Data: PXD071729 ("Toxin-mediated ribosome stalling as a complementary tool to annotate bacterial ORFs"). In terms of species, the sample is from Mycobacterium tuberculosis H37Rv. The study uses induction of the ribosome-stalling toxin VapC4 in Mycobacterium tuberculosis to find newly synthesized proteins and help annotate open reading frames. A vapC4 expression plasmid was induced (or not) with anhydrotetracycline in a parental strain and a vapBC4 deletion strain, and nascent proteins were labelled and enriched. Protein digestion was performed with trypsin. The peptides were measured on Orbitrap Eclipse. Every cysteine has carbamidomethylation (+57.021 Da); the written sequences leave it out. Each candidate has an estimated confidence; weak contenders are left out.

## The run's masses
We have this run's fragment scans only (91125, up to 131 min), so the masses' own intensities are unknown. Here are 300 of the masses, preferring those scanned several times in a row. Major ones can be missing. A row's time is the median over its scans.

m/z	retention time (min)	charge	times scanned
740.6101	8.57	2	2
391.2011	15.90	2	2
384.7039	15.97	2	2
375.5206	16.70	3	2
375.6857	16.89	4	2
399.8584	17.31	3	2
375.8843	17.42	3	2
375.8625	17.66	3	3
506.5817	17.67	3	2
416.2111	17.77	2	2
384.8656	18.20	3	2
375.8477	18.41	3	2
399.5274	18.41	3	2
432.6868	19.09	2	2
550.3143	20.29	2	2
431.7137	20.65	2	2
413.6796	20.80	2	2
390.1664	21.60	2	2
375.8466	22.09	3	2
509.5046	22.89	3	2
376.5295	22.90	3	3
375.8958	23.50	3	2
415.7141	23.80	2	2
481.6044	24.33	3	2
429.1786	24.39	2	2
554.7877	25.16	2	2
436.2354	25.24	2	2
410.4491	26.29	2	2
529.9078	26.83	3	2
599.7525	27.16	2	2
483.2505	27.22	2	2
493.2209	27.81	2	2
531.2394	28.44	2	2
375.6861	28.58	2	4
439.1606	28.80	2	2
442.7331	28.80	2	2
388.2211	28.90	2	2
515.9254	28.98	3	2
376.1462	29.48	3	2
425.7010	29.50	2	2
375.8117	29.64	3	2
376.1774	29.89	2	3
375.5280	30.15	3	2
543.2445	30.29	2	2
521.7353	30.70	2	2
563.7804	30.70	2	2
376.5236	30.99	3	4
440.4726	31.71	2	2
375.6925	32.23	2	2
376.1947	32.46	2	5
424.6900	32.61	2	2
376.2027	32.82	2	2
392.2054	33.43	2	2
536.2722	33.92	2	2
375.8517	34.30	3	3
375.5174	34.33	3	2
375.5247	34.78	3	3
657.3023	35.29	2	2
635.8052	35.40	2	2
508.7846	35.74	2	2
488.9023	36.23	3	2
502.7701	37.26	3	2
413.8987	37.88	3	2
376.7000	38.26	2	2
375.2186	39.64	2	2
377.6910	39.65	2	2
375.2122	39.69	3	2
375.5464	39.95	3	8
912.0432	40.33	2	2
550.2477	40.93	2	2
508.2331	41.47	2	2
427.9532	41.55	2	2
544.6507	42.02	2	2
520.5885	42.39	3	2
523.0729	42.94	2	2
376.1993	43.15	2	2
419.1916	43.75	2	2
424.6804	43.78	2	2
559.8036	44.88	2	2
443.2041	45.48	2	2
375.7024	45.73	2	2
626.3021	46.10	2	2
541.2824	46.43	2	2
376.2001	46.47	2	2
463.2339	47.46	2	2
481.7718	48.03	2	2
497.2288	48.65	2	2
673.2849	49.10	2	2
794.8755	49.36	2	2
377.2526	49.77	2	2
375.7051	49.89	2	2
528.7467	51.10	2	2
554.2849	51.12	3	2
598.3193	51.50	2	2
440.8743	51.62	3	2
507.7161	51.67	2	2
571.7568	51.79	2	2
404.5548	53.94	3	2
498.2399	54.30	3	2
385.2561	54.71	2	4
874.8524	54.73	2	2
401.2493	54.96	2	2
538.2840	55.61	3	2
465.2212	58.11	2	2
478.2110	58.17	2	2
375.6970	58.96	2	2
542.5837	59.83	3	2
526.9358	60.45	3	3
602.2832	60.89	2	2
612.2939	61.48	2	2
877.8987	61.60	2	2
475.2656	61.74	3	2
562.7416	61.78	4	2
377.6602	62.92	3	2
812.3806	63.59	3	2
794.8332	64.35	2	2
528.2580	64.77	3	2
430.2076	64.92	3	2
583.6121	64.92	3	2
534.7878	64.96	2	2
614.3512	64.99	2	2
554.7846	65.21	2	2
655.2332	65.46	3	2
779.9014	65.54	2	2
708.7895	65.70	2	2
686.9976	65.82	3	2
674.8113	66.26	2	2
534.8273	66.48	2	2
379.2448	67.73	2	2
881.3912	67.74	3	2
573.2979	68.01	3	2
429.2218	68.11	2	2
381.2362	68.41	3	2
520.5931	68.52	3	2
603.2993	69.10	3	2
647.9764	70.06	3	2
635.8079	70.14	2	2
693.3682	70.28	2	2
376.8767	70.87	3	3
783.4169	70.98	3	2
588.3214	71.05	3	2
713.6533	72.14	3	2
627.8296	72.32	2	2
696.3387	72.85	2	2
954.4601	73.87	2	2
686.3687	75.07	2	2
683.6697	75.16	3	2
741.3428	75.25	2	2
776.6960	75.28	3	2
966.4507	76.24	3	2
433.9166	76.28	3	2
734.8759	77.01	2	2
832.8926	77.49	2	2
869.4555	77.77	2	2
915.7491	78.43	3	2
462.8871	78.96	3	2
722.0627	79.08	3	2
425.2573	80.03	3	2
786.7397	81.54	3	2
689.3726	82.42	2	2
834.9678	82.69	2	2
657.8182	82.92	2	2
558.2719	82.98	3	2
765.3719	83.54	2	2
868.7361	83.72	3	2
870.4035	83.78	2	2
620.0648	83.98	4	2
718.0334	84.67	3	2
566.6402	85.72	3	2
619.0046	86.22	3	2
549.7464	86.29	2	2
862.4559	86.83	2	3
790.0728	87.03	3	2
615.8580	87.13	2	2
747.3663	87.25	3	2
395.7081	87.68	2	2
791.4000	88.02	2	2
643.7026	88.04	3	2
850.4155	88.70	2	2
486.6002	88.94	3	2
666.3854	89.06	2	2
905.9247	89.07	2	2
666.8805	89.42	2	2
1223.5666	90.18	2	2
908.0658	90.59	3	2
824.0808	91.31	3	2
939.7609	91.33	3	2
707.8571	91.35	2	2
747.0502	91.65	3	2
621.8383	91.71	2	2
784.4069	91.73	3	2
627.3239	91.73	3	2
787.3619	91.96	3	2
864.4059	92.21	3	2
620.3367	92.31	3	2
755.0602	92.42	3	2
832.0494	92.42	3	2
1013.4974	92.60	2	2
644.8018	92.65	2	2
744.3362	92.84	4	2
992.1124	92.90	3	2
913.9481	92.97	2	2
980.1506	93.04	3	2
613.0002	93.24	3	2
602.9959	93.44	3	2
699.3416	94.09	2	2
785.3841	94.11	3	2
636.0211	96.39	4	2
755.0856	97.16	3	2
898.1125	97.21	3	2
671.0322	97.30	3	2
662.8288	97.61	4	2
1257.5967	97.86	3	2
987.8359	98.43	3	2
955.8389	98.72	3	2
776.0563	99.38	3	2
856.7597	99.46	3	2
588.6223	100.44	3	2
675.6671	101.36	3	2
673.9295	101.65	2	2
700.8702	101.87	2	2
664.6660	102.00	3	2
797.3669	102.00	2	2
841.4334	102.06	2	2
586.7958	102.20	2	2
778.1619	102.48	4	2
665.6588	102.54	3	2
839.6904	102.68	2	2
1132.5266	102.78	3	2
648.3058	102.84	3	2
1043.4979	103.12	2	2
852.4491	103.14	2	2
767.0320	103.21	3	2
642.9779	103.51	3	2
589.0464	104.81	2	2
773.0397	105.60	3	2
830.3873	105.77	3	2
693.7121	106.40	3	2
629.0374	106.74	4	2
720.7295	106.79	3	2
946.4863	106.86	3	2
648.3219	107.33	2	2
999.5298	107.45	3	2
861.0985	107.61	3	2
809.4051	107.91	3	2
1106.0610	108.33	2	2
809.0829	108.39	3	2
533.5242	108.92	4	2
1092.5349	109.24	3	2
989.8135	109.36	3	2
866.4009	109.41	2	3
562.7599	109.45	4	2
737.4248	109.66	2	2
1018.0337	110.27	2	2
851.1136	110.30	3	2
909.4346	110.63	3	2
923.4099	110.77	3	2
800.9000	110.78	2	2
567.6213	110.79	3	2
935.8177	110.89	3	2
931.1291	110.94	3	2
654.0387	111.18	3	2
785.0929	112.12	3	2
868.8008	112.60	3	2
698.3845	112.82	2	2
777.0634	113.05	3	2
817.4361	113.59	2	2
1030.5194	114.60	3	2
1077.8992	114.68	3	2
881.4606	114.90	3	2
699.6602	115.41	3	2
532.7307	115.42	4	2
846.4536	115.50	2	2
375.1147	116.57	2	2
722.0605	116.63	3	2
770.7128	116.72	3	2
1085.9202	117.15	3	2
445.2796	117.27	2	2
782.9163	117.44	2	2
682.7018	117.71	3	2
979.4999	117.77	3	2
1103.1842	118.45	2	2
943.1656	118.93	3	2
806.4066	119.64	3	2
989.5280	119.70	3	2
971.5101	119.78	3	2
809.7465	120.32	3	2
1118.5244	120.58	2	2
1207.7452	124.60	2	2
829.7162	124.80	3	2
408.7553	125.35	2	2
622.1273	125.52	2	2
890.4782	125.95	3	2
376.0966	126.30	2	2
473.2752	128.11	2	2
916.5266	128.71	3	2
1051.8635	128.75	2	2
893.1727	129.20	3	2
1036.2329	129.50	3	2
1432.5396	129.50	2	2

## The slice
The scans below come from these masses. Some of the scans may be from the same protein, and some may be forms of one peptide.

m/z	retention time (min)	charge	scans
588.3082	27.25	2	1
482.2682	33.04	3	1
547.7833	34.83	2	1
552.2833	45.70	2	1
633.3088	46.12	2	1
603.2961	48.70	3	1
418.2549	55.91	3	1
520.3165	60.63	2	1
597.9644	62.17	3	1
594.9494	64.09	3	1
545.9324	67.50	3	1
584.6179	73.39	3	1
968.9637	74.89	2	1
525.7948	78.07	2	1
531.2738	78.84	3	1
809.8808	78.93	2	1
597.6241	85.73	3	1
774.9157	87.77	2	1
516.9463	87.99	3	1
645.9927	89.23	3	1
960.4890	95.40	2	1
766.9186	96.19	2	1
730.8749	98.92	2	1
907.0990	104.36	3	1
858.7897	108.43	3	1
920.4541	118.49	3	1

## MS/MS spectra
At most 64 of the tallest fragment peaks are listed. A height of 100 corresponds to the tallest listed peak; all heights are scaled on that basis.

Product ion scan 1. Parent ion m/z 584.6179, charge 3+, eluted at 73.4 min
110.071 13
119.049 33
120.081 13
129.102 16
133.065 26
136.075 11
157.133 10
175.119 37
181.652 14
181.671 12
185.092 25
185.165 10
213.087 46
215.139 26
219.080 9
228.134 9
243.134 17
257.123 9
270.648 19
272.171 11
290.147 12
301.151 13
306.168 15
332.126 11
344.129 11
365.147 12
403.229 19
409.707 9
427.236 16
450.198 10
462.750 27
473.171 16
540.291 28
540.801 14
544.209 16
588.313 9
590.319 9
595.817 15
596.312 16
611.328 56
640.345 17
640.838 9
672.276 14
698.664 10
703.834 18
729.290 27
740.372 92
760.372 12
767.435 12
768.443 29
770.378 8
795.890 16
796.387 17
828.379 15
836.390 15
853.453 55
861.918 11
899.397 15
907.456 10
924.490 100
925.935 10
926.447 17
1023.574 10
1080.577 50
Sequences that fit: {"PDMEAQGVAIEAHLDR": 0.99}
Ions assigned:
175.119: y1
290.147: y2
403.229: y3
540.291: y4
270.648: y4++
611.328: y5
306.168: y5++
740.372: y6
853.453: y7
427.236: y7++
924.490: y8
462.750: y8++
1023.574: y9
1080.577: y10
540.801: y10++
640.345: y12++
770.378: y14++
213.087: b2
344.129: b3
473.171: b4
544.209: b5
672.276: b6
729.290: b7
899.397: b9
907.456: y8-NH3
595.817: y11-H2O++
596.312: y11-NH3++
185.092: a2
215.139: internal IE-CO
228.134: internal GVA
243.134: internal IE
257.123: internal AQG
332.126: internal MEA
110.071: immonium H

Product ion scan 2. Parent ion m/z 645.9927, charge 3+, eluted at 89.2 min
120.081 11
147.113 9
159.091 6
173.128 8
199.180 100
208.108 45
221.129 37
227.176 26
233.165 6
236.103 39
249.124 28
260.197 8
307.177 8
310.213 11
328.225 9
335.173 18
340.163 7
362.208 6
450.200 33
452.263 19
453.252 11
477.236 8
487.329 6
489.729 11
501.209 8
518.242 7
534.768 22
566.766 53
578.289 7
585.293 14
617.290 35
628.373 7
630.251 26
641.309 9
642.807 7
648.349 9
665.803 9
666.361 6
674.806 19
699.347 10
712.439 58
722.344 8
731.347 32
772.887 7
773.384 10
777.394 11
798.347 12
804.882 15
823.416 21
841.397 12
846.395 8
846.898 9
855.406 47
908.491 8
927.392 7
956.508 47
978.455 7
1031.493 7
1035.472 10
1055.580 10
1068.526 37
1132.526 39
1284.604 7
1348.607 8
Sequences that fit: {"LITFIDTPGHEAFTAM[Oxidation]R": 0.99}
Ions assigned:
641.309: y5
841.397: y7
978.455: y8
489.729: y8++
1035.472: y9
518.242: y9++
1132.526: y10
566.766: y10++
617.290: y11++
1348.607: y12
674.806: y12++
731.347: y13++
804.882: y14++
855.406: y15++
227.176: b2
328.225: b3
648.349: y6-CH4SO
777.394: y7-CH4SO
1068.526: y10-CH4SO
534.768: y10-CH4SO++
585.293: y11-CH4SO++
1284.604: y12-CH4SO
642.807: y12-CH4SO++
665.803: y12-H2O++
699.347: y13-CH4SO++
722.344: y13-H2O++
772.887: y14-CH4SO++
846.395: y15-H2O++
846.898: y15-NH3++
310.213: b3-H2O
199.180: a2
221.129: internal TF-CO
249.124: internal TF
362.208: internal ITF
477.236: internal TFID
120.081: immonium F
773.384: y14-CH4SO++ isotope
Probably mixed in: RNDDEPAEM[Oxidation]LSIADVEIDVPAHK (4+), giving y1 147.113, y4 452.263, b4 501.209, b5 630.251, y6 666.361, b7 798.347, y8 908.491

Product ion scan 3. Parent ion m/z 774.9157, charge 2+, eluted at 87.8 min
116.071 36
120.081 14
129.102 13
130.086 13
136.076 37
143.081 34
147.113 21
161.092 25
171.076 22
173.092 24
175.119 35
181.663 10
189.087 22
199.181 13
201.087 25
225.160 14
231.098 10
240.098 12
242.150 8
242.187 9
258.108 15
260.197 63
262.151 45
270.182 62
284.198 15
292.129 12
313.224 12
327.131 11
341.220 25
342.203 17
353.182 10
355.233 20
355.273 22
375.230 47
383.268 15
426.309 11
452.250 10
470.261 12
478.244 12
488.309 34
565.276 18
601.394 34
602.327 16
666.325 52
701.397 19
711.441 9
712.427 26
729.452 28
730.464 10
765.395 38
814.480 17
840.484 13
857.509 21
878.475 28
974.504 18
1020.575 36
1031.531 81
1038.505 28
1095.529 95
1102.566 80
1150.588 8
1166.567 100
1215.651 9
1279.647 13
Sequences that fit: {"VGLIAGCLVTSGVM[Oxidation]R": 0.99}
Ions assigned:
175.119: y1
478.244: y4
565.276: y5
666.325: y6
765.395: y7
878.475: y8
1038.505: y9
1095.529: y10
1166.567: y11
1279.647: y12
270.182: b3
383.268: b4
602.327: y6-CH4SO
701.397: y7-CH4SO
814.480: y8-CH4SO
974.504: y9-CH4SO
1031.531: y10-CH4SO
1102.566: y11-CH4SO
1215.651: y12-CH4SO
129.102: a2
242.187: a3
355.273: a4
242.150: internal IAG
284.198: internal GLI
355.233: internal GLIA

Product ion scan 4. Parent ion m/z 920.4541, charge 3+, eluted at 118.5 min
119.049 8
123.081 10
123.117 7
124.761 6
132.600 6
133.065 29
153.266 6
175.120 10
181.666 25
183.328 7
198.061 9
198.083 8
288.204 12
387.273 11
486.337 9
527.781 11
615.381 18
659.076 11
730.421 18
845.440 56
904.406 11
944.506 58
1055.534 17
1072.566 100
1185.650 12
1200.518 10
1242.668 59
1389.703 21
Sequences that fit: {"GDNAGTVEALEEALM[Oxidation]GIQVDDEVVLR": 0.90}
Ions assigned:
175.120: y1
288.204: y2
387.273: y3
486.337: y4
615.381: y5
730.421: y6
845.440: y7
944.506: y8
1072.566: y9
1185.650: y10
1242.668: y11
1389.703: y12
1055.534: y9-NH3
527.781: y9-H2O++

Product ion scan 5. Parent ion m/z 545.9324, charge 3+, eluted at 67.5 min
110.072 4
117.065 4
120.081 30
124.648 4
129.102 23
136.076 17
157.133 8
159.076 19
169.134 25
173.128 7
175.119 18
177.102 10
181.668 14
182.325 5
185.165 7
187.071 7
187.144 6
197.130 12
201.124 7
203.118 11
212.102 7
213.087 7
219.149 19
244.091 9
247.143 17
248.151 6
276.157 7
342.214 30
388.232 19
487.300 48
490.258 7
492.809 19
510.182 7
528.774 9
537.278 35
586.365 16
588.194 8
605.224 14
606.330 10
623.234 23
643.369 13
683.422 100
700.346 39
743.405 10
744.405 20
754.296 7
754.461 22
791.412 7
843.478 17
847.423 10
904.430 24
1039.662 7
Sequences that fit: {"QEYDSMQAPVVGGVR": 0.99}
Ions assigned:
175.119: y1
388.232: y4
487.300: y5
586.365: y6
683.422: y7
342.214: y7++
754.461: y8
623.234: b5
605.224: b5-H2O
136.076: immonium Y

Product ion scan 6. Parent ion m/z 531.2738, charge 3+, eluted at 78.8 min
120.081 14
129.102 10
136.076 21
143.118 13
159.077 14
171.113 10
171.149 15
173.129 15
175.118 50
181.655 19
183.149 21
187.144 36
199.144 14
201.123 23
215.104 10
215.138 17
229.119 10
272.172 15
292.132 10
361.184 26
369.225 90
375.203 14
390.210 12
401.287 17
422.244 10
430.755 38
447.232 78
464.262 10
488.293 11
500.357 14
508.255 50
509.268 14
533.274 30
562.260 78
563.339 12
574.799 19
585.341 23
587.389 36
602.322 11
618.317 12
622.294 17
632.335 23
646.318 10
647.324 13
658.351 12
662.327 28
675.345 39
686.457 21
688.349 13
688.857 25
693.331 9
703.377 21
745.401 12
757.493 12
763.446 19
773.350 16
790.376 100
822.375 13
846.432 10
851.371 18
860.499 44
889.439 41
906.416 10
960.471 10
Sequences that fit: {"IGAYQVAVDLDGSQR": 0.99}
Ions assigned:
175.118: y1
390.210: y3
447.232: y4
562.260: y5
675.345: y6
790.376: y7
889.439: y8
960.471: y9
171.113: b2
533.274: b5
632.335: b6
703.377: b7
773.350: y7-NH3
143.118: a2
292.132: internal GAY
136.076: immonium Y

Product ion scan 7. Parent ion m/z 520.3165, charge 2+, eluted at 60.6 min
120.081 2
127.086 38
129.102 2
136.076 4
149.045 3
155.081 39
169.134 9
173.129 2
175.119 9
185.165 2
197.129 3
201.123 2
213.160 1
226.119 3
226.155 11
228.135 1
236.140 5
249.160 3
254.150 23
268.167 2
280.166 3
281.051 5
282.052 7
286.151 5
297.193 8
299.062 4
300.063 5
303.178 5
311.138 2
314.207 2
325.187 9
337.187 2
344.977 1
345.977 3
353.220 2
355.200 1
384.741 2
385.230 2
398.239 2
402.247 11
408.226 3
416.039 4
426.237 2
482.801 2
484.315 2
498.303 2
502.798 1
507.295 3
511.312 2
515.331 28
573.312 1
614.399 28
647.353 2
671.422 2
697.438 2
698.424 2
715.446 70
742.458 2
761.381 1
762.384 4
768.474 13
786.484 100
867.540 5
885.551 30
Sequences that fit: {"GPVATVLVQR": 0.99}
Ions assigned:
175.119: y1
303.178: y2
402.247: y3
515.331: y4
614.399: y5
715.446: y6
786.484: y7
885.551: y8
155.081: b2
254.150: b3
325.187: b4
426.237: b5
286.151: y2-NH3
498.303: y4-NH3
697.438: y6-H2O
698.424: y6-NH3
768.474: y7-H2O
384.741: y7-H2O++
385.230: y7-NH3++
867.540: y8-H2O
482.801: y9-H2O++
236.140: b3-H2O
408.226: b5-H2O
507.295: b6-H2O
127.086: a2
226.155: a3
297.193: a4
398.239: a5
511.312: parent-H2O++
169.134: internal PV-CO
173.129: internal TV-CO
185.165: internal VL-CO
197.129: internal PV
201.123: internal TV
213.160: internal VL
228.135: internal VQ
268.167: internal PVA
314.207: internal TVL

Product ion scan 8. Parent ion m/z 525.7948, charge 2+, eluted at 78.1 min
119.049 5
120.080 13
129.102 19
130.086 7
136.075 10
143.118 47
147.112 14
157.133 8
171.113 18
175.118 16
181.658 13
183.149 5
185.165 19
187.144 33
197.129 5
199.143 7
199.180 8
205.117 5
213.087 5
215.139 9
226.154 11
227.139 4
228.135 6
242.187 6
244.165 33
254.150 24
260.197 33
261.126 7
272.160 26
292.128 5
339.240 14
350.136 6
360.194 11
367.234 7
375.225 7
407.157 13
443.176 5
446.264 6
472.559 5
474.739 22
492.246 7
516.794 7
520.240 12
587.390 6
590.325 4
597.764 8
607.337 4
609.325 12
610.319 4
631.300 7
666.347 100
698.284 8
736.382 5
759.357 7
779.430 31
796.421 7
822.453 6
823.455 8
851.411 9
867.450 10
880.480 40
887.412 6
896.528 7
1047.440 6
Sequences that fit: {"GLTLGYADIK": 0.99}
Ions assigned:
147.112: y1
260.197: y2
375.225: y3
446.264: y4
609.325: y5
666.347: y6
779.430: y7
880.480: y8
171.113: b2
272.160: b3
129.102: y1-H2O
130.086: y1-NH3
242.187: y2-H2O
254.150: b3-H2O
367.234: b4-H2O
143.118: a2
244.165: a3
516.794: parent-H2O++
187.144: internal LT-CO
197.129: internal LT-H2O
215.139: internal LT
292.128: internal GYA
350.136: internal YAD
407.157: internal GYAD
136.075: immonium Y

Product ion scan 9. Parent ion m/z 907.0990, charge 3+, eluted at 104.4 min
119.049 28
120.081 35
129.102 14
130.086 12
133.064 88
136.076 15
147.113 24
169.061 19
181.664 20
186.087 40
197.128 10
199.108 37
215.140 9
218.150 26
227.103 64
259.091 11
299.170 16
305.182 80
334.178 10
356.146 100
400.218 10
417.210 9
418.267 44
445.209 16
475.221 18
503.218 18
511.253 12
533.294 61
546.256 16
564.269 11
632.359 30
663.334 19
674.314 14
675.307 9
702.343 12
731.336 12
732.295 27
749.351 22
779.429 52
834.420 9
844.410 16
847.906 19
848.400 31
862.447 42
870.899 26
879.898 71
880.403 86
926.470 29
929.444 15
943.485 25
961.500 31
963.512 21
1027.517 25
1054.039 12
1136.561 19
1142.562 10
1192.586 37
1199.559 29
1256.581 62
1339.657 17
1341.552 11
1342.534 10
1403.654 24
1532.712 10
Sequences that fit: {"GQLTEYGLVPEEFGGDTM[Oxidation]FVDISAK": 0.99}
Ions assigned:
147.113: y1
218.150: y2
305.182: y3
418.267: y4
533.294: y5
632.359: y6
779.429: y7
926.470: y8
1027.517: y9
1142.562: y10
1199.559: y11
1256.581: y12
1403.654: y13
702.343: y13++
1532.712: y14
879.898: y16++
929.444: y17++
186.087: b2
299.170: b3
400.218: b4
749.351: b7
862.447: b8
961.500: b9
129.102: y1-H2O
130.086: y1-NH3
963.512: y9-CH4SO
1192.586: y12-CH4SO
1339.657: y13-CH4SO
847.906: y16-CH4SO++
870.899: y16-H2O++
169.061: b2-NH3
511.253: b5-H2O
674.314: b6-H2O
675.307: b6-NH3
731.336: b7-H2O
844.410: b8-H2O
943.485: b9-H2O
197.128: internal VP
199.108: internal PE-CO
215.140: internal LT
227.103: internal PE
259.091: internal EE
334.178: internal YGL
356.146: internal PEE
503.218: internal PEEF
120.081: immonium F
136.076: immonium Y
848.400: y16-CH4SO++ isotope
880.403: y16++ isotope

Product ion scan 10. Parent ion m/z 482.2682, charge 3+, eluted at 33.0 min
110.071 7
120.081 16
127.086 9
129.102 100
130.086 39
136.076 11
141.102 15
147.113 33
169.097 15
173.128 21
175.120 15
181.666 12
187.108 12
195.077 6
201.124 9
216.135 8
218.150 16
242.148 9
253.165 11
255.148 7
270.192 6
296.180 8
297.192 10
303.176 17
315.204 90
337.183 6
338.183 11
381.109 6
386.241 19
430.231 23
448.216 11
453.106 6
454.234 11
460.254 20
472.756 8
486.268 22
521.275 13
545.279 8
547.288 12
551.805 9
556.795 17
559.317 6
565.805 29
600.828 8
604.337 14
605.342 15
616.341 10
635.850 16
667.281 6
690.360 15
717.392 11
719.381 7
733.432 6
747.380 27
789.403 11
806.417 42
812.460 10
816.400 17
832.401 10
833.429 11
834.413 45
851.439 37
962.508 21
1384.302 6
Sequences that fit: {"LRESFGGSKPAPAK": 0.99}
Ions assigned:
147.113: y1
218.150: y2
315.204: y3
386.241: y4
242.148: y5++
812.460: y9
270.192: b2
486.268: b4
690.360: b6
747.380: b7
834.413: b8
962.508: b9
565.805: b11++
129.102: y1-H2O
130.086: y1-NH3
201.124: y2-NH3
297.192: y3-H2O
253.165: b2-NH3
127.086: b2-NH3++
816.400: b8-H2O
472.756: b9-H2O++
521.275: b10-H2O++
556.795: b11-H2O++
719.381: a7
806.417: a8
141.102: internal PA-CO
169.097: internal PA
216.135: internal SK
120.081: immonium F

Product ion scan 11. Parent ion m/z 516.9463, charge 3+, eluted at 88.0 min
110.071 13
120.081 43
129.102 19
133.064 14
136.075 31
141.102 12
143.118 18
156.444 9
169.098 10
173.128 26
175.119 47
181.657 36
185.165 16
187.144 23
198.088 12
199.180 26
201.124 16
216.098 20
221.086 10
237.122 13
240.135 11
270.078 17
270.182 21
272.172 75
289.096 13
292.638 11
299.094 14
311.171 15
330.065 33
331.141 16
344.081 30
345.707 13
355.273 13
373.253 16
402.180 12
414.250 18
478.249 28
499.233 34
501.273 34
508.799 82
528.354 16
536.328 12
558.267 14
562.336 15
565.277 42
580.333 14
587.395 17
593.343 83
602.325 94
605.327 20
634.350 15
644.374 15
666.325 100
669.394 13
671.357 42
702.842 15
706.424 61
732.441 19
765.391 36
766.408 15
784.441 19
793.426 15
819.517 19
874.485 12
Same neutral mass as scan 3, in a different charge state and at about the same time. Recurring here: scan 3's b3, y1, y4, y5, y6 and y7.
Sequences that fit: {"VGLIAGCLVTSGVM[Oxidation]R": 0.99}
Ions assigned:
175.119: y1
478.249: y4
565.277: y5
666.325: y6
765.391: y7
270.182: b3
671.357: b7
784.441: b8
414.250: y4-CH4SO
602.325: y6-CH4SO
129.102: a2
289.096: internal AGC
402.180: internal IAGC

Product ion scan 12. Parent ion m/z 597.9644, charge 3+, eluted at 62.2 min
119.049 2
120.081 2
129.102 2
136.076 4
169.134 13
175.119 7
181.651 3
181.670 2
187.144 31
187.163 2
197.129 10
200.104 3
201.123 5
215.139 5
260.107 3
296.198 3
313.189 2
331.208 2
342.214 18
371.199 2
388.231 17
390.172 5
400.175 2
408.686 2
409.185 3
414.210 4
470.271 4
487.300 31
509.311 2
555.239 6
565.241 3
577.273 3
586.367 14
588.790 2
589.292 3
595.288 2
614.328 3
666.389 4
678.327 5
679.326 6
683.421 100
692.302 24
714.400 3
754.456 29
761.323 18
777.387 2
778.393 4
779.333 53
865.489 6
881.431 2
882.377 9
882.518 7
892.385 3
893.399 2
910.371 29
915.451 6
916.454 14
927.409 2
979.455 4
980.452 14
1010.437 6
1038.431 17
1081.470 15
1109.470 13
Compared with scan 5, this peptide measures about 156.10 Da heavier. Recurring here: that scan's y1, y4, y5, y6, y7, y7++ and y8. Moved by the same mass: scan 5's b5 to 779.333 (b6 here).
Sequences that fit: {"RQEYDSMQAPVVGGVR": 0.99}
Ions assigned:
175.119: y1
331.208: y3
388.231: y4
487.300: y5
586.367: y6
683.421: y7
342.214: y7++
754.456: y8
882.518: y9
414.210: b3
577.273: b4
692.302: b5
779.333: b6
390.172: b6++
910.371: b7
1038.431: b8
1109.470: b9
555.239: b9++
470.271: y5-NH3
666.389: y7-NH3
865.489: y9-NH3
761.323: b6-H2O
882.377: a7
1010.437: a8
1081.470: a9
169.134: internal PV-CO
197.129: internal PV
200.104: internal QA
260.107: internal MQ
296.198: internal PVV
313.189: internal VVGG
509.311: internal PVVGGV
136.076: immonium Y

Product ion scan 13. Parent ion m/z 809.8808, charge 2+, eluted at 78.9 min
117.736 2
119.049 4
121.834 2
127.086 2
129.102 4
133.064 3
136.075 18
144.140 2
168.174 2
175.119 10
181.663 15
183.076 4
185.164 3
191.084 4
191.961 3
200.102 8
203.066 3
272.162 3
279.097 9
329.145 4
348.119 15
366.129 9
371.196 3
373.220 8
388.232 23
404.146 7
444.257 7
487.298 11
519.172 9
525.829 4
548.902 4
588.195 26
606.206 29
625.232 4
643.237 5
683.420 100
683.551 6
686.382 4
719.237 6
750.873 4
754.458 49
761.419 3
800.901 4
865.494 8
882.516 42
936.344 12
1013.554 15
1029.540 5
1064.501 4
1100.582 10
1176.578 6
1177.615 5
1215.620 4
Relative to scan 5, the neutral mass is about 17.03 Da lighter. Shared peaks include that scan's y1, y4, y5, y7 and y8. Moved by the same mass: that scan's b5 to 606.206.
Sequences that fit: {"[Gln->pyro-Glu]-QEYDSMQAPVVGGVR": 0.99}
Ions assigned:
175.119: y1
388.232: y4
487.298: y5
683.420: y7
754.458: y8
882.516: y9
1013.554: y10
1100.582: y11
1215.620: y12
404.146: b3
519.172: b4
606.206: b5
936.344: b8
865.494: y9-NH3
588.195: b5-H2O
719.237: b6-H2O
200.102: internal QA
203.066: internal DS
279.097: internal YD
348.119: internal YDS-H2O
366.129: internal YDS
136.075: immonium Y

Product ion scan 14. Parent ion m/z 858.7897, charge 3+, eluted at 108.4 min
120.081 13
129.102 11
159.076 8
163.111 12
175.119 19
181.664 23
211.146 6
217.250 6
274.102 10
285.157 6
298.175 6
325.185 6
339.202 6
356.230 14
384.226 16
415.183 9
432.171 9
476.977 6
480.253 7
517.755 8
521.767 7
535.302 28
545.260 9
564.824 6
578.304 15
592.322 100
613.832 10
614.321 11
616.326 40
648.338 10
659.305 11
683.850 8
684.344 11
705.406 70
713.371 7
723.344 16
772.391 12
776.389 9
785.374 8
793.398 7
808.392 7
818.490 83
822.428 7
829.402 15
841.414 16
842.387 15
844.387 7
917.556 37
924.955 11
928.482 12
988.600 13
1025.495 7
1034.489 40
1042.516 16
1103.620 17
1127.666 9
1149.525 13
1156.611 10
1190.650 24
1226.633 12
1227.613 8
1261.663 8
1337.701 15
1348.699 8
Sequences that fit: {"GVGGITETNVNLASASDAVIIGFNVR": 0.99}
Ions assigned:
175.119: y1
535.302: y4
592.322: y5
705.406: y6
818.490: y7
917.556: y8
988.600: y9
1103.620: y10
1190.650: y11
1348.699: y13
384.226: b5
614.321: b7
829.402: b9
928.482: b10
1042.516: b11
1226.633: b13
1025.495: b11-NH3
129.102: a2
356.230: a5
159.076: internal AS
274.102: internal ASD
120.081: immonium F
Probably mixed in: DAIDVATSLVDDAAADPDVAGDAFSR (3+), giving b4 415.183, y7 723.344, y10 1034.489, y11 1149.525

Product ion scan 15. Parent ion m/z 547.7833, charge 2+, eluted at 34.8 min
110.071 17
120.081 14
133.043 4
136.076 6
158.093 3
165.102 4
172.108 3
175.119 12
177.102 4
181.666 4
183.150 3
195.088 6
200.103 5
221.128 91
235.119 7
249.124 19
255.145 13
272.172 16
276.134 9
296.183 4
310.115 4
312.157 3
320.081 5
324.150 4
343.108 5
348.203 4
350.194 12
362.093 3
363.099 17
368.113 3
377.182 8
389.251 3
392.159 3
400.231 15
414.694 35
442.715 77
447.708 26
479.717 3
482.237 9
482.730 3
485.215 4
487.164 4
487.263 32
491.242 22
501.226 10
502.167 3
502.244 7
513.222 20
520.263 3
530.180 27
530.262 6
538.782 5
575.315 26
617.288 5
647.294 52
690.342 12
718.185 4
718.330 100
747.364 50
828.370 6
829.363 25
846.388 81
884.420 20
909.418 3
Sequences that fit: {"LPHGN[Deamidated]GETIR": 0.99}
Ions assigned:
175.119: y1
389.251: y3
575.315: y5
690.342: y6
747.364: y7
884.420: y8
442.715: y8++
491.242: y9++
348.203: b3
158.093: y1-NH3
482.237: y9-H2O++
482.730: y9-NH3++
502.244: b5-H2O
183.150: a2
538.782: parent-H2O++
310.115: internal HGN[Deamidated]
110.071: immonium H

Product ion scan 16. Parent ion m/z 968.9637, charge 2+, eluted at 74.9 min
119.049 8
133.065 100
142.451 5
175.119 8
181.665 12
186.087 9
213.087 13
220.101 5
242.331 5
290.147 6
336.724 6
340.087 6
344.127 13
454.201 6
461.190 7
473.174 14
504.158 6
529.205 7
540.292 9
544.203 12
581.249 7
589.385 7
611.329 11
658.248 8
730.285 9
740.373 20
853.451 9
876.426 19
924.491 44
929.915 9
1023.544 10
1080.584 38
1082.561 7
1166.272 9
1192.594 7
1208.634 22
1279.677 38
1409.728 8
Compared with scan 1, this peptide measures about 185.08 Da heavier. Recurring here: scan 1's y1, y2, y4, y5, y6, y7, y8 and y10. Moved by the same mass: scan 1's b3 to 529.205 (b5 here), b4 to 658.248 (b6 here), y9 to 1208.634 (y11 here).
Sequences that fit: {"ANPDMEAQGVAIEAHLDR": 0.99}
Ions assigned:
175.119: y1
290.147: y2
540.292: y4
611.329: y5
740.373: y6
853.451: y7
924.491: y8
1023.544: y9
1080.584: y10
1208.634: y11
1279.677: y12
876.426: y16++
186.087: b2
529.205: b5
658.248: b6
213.087: internal PD
344.127: internal PDM
473.174: internal PDME

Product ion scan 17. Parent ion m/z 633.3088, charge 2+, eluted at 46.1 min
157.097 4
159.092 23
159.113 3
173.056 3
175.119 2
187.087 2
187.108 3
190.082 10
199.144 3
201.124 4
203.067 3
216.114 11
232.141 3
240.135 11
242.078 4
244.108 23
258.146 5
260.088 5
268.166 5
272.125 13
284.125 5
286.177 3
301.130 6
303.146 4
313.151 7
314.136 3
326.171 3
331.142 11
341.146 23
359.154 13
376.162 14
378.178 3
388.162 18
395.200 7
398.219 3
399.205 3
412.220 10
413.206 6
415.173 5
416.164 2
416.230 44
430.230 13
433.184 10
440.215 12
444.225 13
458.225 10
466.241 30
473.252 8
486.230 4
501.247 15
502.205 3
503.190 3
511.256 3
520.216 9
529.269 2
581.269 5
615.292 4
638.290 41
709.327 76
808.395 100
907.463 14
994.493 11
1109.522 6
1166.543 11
Sequences that fit: {"VGDSVVAGDAYGR": 0.99}
Ions assigned:
175.119: y1
232.141: y2
395.200: y3
466.241: y4
581.269: y5
638.290: y6
709.327: y7
808.395: y8
907.463: y9
994.493: y10
1109.522: y11
1166.543: y12
157.097: b2
272.125: b3
359.154: b4
458.225: b5
378.178: y3-NH3
341.146: b4-H2O
440.215: b5-H2O
430.230: a5
159.113: internal SV-CO
173.056: internal GD
187.108: internal SV
199.144: internal VV
203.067: internal DS
242.078: internal GDS-H2O
260.088: internal GDS
268.166: internal SVV-H2O
286.177: internal SVV

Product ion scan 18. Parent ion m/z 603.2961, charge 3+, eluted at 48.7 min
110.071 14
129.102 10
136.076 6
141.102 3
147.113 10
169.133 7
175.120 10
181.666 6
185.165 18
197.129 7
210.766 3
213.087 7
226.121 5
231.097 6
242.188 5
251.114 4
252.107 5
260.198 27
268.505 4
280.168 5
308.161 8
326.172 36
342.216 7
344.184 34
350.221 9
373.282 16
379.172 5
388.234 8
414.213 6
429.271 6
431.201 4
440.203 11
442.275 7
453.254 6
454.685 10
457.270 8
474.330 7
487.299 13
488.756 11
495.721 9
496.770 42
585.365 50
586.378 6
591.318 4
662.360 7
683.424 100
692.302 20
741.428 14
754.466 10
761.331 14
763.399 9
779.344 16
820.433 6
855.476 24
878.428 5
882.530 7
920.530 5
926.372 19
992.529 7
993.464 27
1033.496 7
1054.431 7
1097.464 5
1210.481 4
Relative to scan 12, the neutral mass is about 16.00 Da heavier. Shared peaks include that scan's y1, y4, y5, y6, y7, y7++, y8 and y9. Moved by the same mass: scan 12's b7 to 926.372, b8 to 1054.431.
Sequences that fit: {"RQEYDSM[Oxidation]QAPVVGGVR": 0.99}
Ions assigned:
175.120: y1
388.234: y4
487.299: y5
586.378: y6
683.424: y7
342.216: y7++
754.466: y8
882.530: y9
414.213: b3
692.302: b5
779.344: b6
926.372: b7
1054.431: b8
761.331: b6-H2O
454.685: b7-H2O++
136.076: immonium Y

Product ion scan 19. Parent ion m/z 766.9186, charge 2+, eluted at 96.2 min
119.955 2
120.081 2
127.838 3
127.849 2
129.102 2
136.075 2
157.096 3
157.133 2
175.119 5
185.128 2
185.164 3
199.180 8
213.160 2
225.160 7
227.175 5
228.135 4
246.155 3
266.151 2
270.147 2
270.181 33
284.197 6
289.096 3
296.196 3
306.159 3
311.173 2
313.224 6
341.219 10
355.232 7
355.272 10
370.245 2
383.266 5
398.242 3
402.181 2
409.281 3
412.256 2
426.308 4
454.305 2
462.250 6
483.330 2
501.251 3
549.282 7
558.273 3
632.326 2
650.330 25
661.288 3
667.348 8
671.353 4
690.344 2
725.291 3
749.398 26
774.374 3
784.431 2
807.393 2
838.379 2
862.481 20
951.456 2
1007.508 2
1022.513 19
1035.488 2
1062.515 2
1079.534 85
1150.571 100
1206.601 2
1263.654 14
Compared with scan 3, this peptide measures about 15.99 Da lighter. Recurring here: that scan's b3, b4 and y1. Shifted by that mass: scan 3's y4 to 462.250, y5 to 549.282, y6 to 650.330, y7 to 749.398, y8 to 862.481.
Sequences that fit: {"VGLIAGCLVTSGVMR": 0.99}
Ions assigned:
175.119: y1
306.159: y2
462.250: y4
549.282: y5
650.330: y6
749.398: y7
862.481: y8
1022.513: y9
1079.534: y10
1150.571: y11
1263.654: y12
632.326: y12++
157.096: b2
270.181: b3
383.266: b4
454.305: b5
671.353: b7
784.431: b8
1062.515: y10-NH3
129.102: a2
355.272: a4
426.308: a5
157.133: internal IA-CO
185.128: internal IA
185.164: internal LV-CO
199.180: internal LI-CO
213.160: internal LV
227.175: internal LI
284.197: internal GLI
289.096: internal AGC
355.232: internal GLIA
402.181: internal IAGC

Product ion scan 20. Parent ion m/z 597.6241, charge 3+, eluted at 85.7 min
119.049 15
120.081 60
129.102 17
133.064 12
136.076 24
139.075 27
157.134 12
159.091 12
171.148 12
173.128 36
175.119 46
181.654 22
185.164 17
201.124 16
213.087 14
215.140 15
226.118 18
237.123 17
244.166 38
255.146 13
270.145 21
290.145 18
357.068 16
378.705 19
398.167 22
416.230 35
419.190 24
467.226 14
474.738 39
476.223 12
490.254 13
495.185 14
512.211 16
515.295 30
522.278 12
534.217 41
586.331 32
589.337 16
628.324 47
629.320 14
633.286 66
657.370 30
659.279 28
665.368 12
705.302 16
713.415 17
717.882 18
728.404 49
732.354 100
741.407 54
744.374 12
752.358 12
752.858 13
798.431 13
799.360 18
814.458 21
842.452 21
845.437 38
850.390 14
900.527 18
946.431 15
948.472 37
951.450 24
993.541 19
Sequences that fit: {"TSVPGAGDNFLVVDEDR": 0.99}
Ions assigned:
175.119: y1
290.145: y2
419.190: y3
534.217: y4
633.286: y5
732.354: y6
845.437: y7
752.358: y14++
799.360: b9
946.431: b10
270.145: b3-H2O
226.118: internal PGA
398.167: internal PGAGD
512.211: internal PGAGDN
120.081: immonium F
752.858: y14++ isotope

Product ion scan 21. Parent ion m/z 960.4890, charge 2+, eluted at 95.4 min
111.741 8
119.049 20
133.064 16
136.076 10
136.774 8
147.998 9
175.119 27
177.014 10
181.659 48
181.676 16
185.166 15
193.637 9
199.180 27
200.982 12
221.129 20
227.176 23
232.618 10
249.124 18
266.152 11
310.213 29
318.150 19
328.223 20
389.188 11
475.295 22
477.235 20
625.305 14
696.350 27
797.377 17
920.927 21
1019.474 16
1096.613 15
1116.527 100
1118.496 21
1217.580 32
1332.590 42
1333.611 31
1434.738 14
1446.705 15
Against scan 2, the neutral mass is about 15.99 Da lighter. Shared peaks include that scan's b2 and b3. Moved by the same mass: that scan's y9 to 1019.474, y10 to 1116.527, y12 to 1332.590.
Sequences that fit: {"LITFIDTPGHEAFTAMR": 0.99}
Ions assigned:
175.119: y1
696.350: y6
1019.474: y9
1116.527: y10
1217.580: y11
1332.590: y12
227.176: b2
328.223: b3
475.295: b4
310.213: b3-H2O
199.180: a2
221.129: internal TF-CO
249.124: internal TF
477.235: internal TFID

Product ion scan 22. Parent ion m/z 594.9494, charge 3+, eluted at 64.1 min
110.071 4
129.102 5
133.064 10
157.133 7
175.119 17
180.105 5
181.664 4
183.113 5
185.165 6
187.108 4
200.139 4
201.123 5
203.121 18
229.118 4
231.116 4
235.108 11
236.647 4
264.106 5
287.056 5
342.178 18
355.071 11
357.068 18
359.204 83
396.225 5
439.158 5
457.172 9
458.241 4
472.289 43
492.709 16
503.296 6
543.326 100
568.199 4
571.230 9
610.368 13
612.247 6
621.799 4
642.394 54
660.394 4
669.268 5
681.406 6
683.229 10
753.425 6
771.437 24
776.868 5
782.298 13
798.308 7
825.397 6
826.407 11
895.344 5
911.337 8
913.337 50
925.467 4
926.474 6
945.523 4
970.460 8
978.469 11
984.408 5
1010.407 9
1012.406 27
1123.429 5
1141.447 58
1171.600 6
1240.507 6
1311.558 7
Sequences that fit: {"MVDEHGEDVEVALPSR": 0.99}
Ions assigned:
175.119: y1
359.204: y3
180.105: y3++
472.289: y4
236.647: y4++
543.326: y5
642.394: y6
771.437: y7
1171.600: y11
776.868: y14++
826.407: y15++
231.116: b2
612.247: b5
669.268: b6
798.308: b7
913.337: b8
457.172: b8++
1012.406: b9
1141.447: b10
571.230: b10++
1240.507: b11
1311.558: b12
342.178: y3-NH3
753.425: y7-H2O
1123.429: b10-H2O
203.121: a2
984.408: a9
201.123: internal VE-CO
229.118: internal VE
439.158: internal DEHG
110.071: immonium H

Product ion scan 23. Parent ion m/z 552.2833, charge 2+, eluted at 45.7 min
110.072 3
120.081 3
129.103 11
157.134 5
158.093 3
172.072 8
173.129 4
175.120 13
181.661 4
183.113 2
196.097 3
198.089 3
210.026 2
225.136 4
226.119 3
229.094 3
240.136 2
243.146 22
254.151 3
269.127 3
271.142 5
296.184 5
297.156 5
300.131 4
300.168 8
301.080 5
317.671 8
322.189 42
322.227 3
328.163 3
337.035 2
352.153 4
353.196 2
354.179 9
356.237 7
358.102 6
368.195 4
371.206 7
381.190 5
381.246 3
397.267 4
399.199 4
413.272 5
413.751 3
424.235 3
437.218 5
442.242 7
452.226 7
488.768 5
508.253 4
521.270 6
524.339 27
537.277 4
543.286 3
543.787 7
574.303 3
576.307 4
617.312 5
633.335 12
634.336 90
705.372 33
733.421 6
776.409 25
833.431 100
Sequences that fit: {"GGGVGAAPGTGFR": 0.99}
Ions assigned:
175.120: y1
322.189: y2
537.277: y5
634.336: y6
317.671: y6++
705.372: y7
776.409: y8
833.431: y9
172.072: b3
271.142: b4
328.163: b5
399.199: b6
158.093: y1-NH3
617.312: y6-NH3
381.190: b6-H2O
452.226: b7-H2O
243.146: a4
300.168: a5
371.206: a6
543.286: parent-H2O++
226.119: internal APG
240.136: internal AAP
297.156: internal GAAP
120.081: immonium F

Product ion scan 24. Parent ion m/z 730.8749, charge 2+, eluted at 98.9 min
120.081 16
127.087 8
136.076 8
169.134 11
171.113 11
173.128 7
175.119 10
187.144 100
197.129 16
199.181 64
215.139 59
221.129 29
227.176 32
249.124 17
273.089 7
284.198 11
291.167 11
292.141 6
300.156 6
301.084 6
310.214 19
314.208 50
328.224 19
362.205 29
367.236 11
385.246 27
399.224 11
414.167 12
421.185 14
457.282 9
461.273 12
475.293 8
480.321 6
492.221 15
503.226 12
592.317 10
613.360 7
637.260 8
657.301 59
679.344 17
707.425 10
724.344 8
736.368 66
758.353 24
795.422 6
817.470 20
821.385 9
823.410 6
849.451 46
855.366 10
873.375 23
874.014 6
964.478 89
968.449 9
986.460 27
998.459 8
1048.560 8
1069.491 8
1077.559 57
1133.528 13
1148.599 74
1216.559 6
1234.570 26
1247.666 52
Against scan 21, the neutral mass is about 459.23 Da lighter. The peaks in common include that scan's b2, b3 and b4. Shifted by that mass: that scan's y10 to 657.301 (y6 here), y11 to 758.353 (y7 here), y12 to 873.375 (y8 here).
Sequences that fit: {"LITFIDTPGHEAF": 0.99}
Ions assigned:
503.226: y4
657.301: y6
758.353: y7
873.375: y8
986.460: y9
1133.528: y10
1234.570: y11
227.176: b2
328.224: b3
475.293: b4
855.366: y8-H2O
968.449: y9-H2O
1216.559: y11-H2O
310.214: b3-H2O
457.282: b4-H2O
199.181: a2
292.141: internal PGH
362.205: internal ITF
421.185: internal PGHE
492.221: internal PGHEA
120.081: immonium F

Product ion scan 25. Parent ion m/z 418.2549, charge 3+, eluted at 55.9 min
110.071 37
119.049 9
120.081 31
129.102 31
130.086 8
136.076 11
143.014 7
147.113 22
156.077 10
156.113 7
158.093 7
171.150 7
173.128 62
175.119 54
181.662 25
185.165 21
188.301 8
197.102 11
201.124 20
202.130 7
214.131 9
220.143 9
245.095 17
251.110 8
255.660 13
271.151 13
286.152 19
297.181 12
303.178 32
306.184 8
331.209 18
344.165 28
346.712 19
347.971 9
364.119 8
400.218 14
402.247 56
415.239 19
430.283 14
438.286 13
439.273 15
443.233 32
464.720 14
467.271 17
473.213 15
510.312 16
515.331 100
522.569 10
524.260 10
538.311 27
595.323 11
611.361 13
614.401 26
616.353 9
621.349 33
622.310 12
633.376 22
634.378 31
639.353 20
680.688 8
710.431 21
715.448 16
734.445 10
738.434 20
Compared with scan 7, the neutral mass is about 213.12 Da heavier. Shared peaks include scan 7's y1, y2, y3, y4, y5 and y6. Moved by the same mass: scan 7's b3 to 467.271 (b5 here), b4 to 538.311 (b6 here), b5 to 639.353 (b7 here).
Sequences that fit: {"GRGPVATVLVQR": 0.99}
Ions assigned:
175.119: y1
303.178: y2
402.247: y3
515.331: y4
614.401: y5
715.448: y6
214.131: b2
271.151: b3
467.271: b5
538.311: b6
639.353: b7
738.434: b8
158.093: y1-NH3
286.152: y2-NH3
197.102: b2-NH3
621.349: b7-H2O
510.312: a6
611.361: a7
710.431: a8

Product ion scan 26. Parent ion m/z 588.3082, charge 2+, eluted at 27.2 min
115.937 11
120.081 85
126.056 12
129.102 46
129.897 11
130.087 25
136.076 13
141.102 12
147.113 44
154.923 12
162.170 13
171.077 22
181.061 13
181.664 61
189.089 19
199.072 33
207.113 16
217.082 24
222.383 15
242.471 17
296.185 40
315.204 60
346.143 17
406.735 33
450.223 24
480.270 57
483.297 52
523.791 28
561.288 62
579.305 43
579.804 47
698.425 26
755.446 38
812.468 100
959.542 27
Compared with scan 10, the neutral mass is about 269.18 Da lighter. Shared peaks include scan 10's y1, y3 and y9. Moved by the same mass: that scan's b4 to 217.082 (b2 here).
Sequences that fit: {"ESFGGSKPAPAK": 0.99}
Ions assigned:
147.113: y1
315.204: y3
483.297: y5
698.425: y7
755.446: y8
812.468: y9
406.735: y9++
959.542: y10
480.270: y10++
523.791: y11++
217.082: b2
129.102: y1-H2O
130.087: y1-NH3
199.072: b2-H2O
346.143: b3-H2O
189.089: a2
579.305: parent-H2O++
579.804: parent-NH3++
120.081: immonium F

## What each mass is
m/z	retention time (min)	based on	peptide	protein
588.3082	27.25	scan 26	ESFGGSKPAPAK	infB
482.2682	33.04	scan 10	LRESFGGSKPAPAK	infB
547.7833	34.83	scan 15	LPHGN[Deamidated]GETIR	infB
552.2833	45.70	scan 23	GGGVGAAPGTGFR	infB
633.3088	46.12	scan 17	VGDSVVAGDAYGR	infB
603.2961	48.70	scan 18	RQEYDSM[Oxidation]QAPVVGGVR	infB
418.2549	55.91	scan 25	GRGPVATVLVQR	infB
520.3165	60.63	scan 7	GPVATVLVQR	infB
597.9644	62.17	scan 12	RQEYDSMQAPVVGGVR	infB
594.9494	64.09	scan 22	MVDEHGEDVEVALPSR	infB
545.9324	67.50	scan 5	QEYDSMQAPVVGGVR	infB
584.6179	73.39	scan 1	PDMEAQGVAIEAHLDR	infB
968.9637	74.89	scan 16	ANPDMEAQGVAIEAHLDR	infB
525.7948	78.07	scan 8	GLTLGYADIK	infB
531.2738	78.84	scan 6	IGAYQVAVDLDGSQR	infB
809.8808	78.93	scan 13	[Gln->pyro-Glu]-QEYDSMQAPVVGGVR	infB
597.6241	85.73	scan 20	TSVPGAGDNFLVVDEDR	infB
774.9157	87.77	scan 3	VGLIAGCLVTSGVM[Oxidation]R	infB
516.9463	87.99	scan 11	VGLIAGCLVTSGVM[Oxidation]R	infB
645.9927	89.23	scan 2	LITFIDTPGHEAFTAM[Oxidation]R	infB
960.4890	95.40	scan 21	LITFIDTPGHEAFTAMR	infB
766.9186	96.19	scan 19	VGLIAGCLVTSGVMR	infB
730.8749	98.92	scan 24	LITFIDTPGHEAF	infB
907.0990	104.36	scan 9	GQLTEYGLVPEEFGGDTM[Oxidation]FVDISAK	infB
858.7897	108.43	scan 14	GVGGITETNVNLASASDAVIIGFNVR	infB
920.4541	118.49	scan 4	GDNAGTVEALEEALM[Oxidation]GIQVDDEVVLR	infB

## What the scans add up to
- Scans 1, 2, 3, 4, 5, 6, 7, 8, 9, 10, 11, 12, 13, 14, 15, 16, 17, 18, 19, 20, 21, 22, 23, 24, 25 and 26: 21 peptides of Translation initiation factor IF-2 (infB, P9WKK1). These scans cover residues 48-61, 234-246, 285-310, 435-466, 523-547, 571-600, 605-617, 621-636, 644-660, 706-731, 736-761, 821-835 and 875-884 of its 900 residues.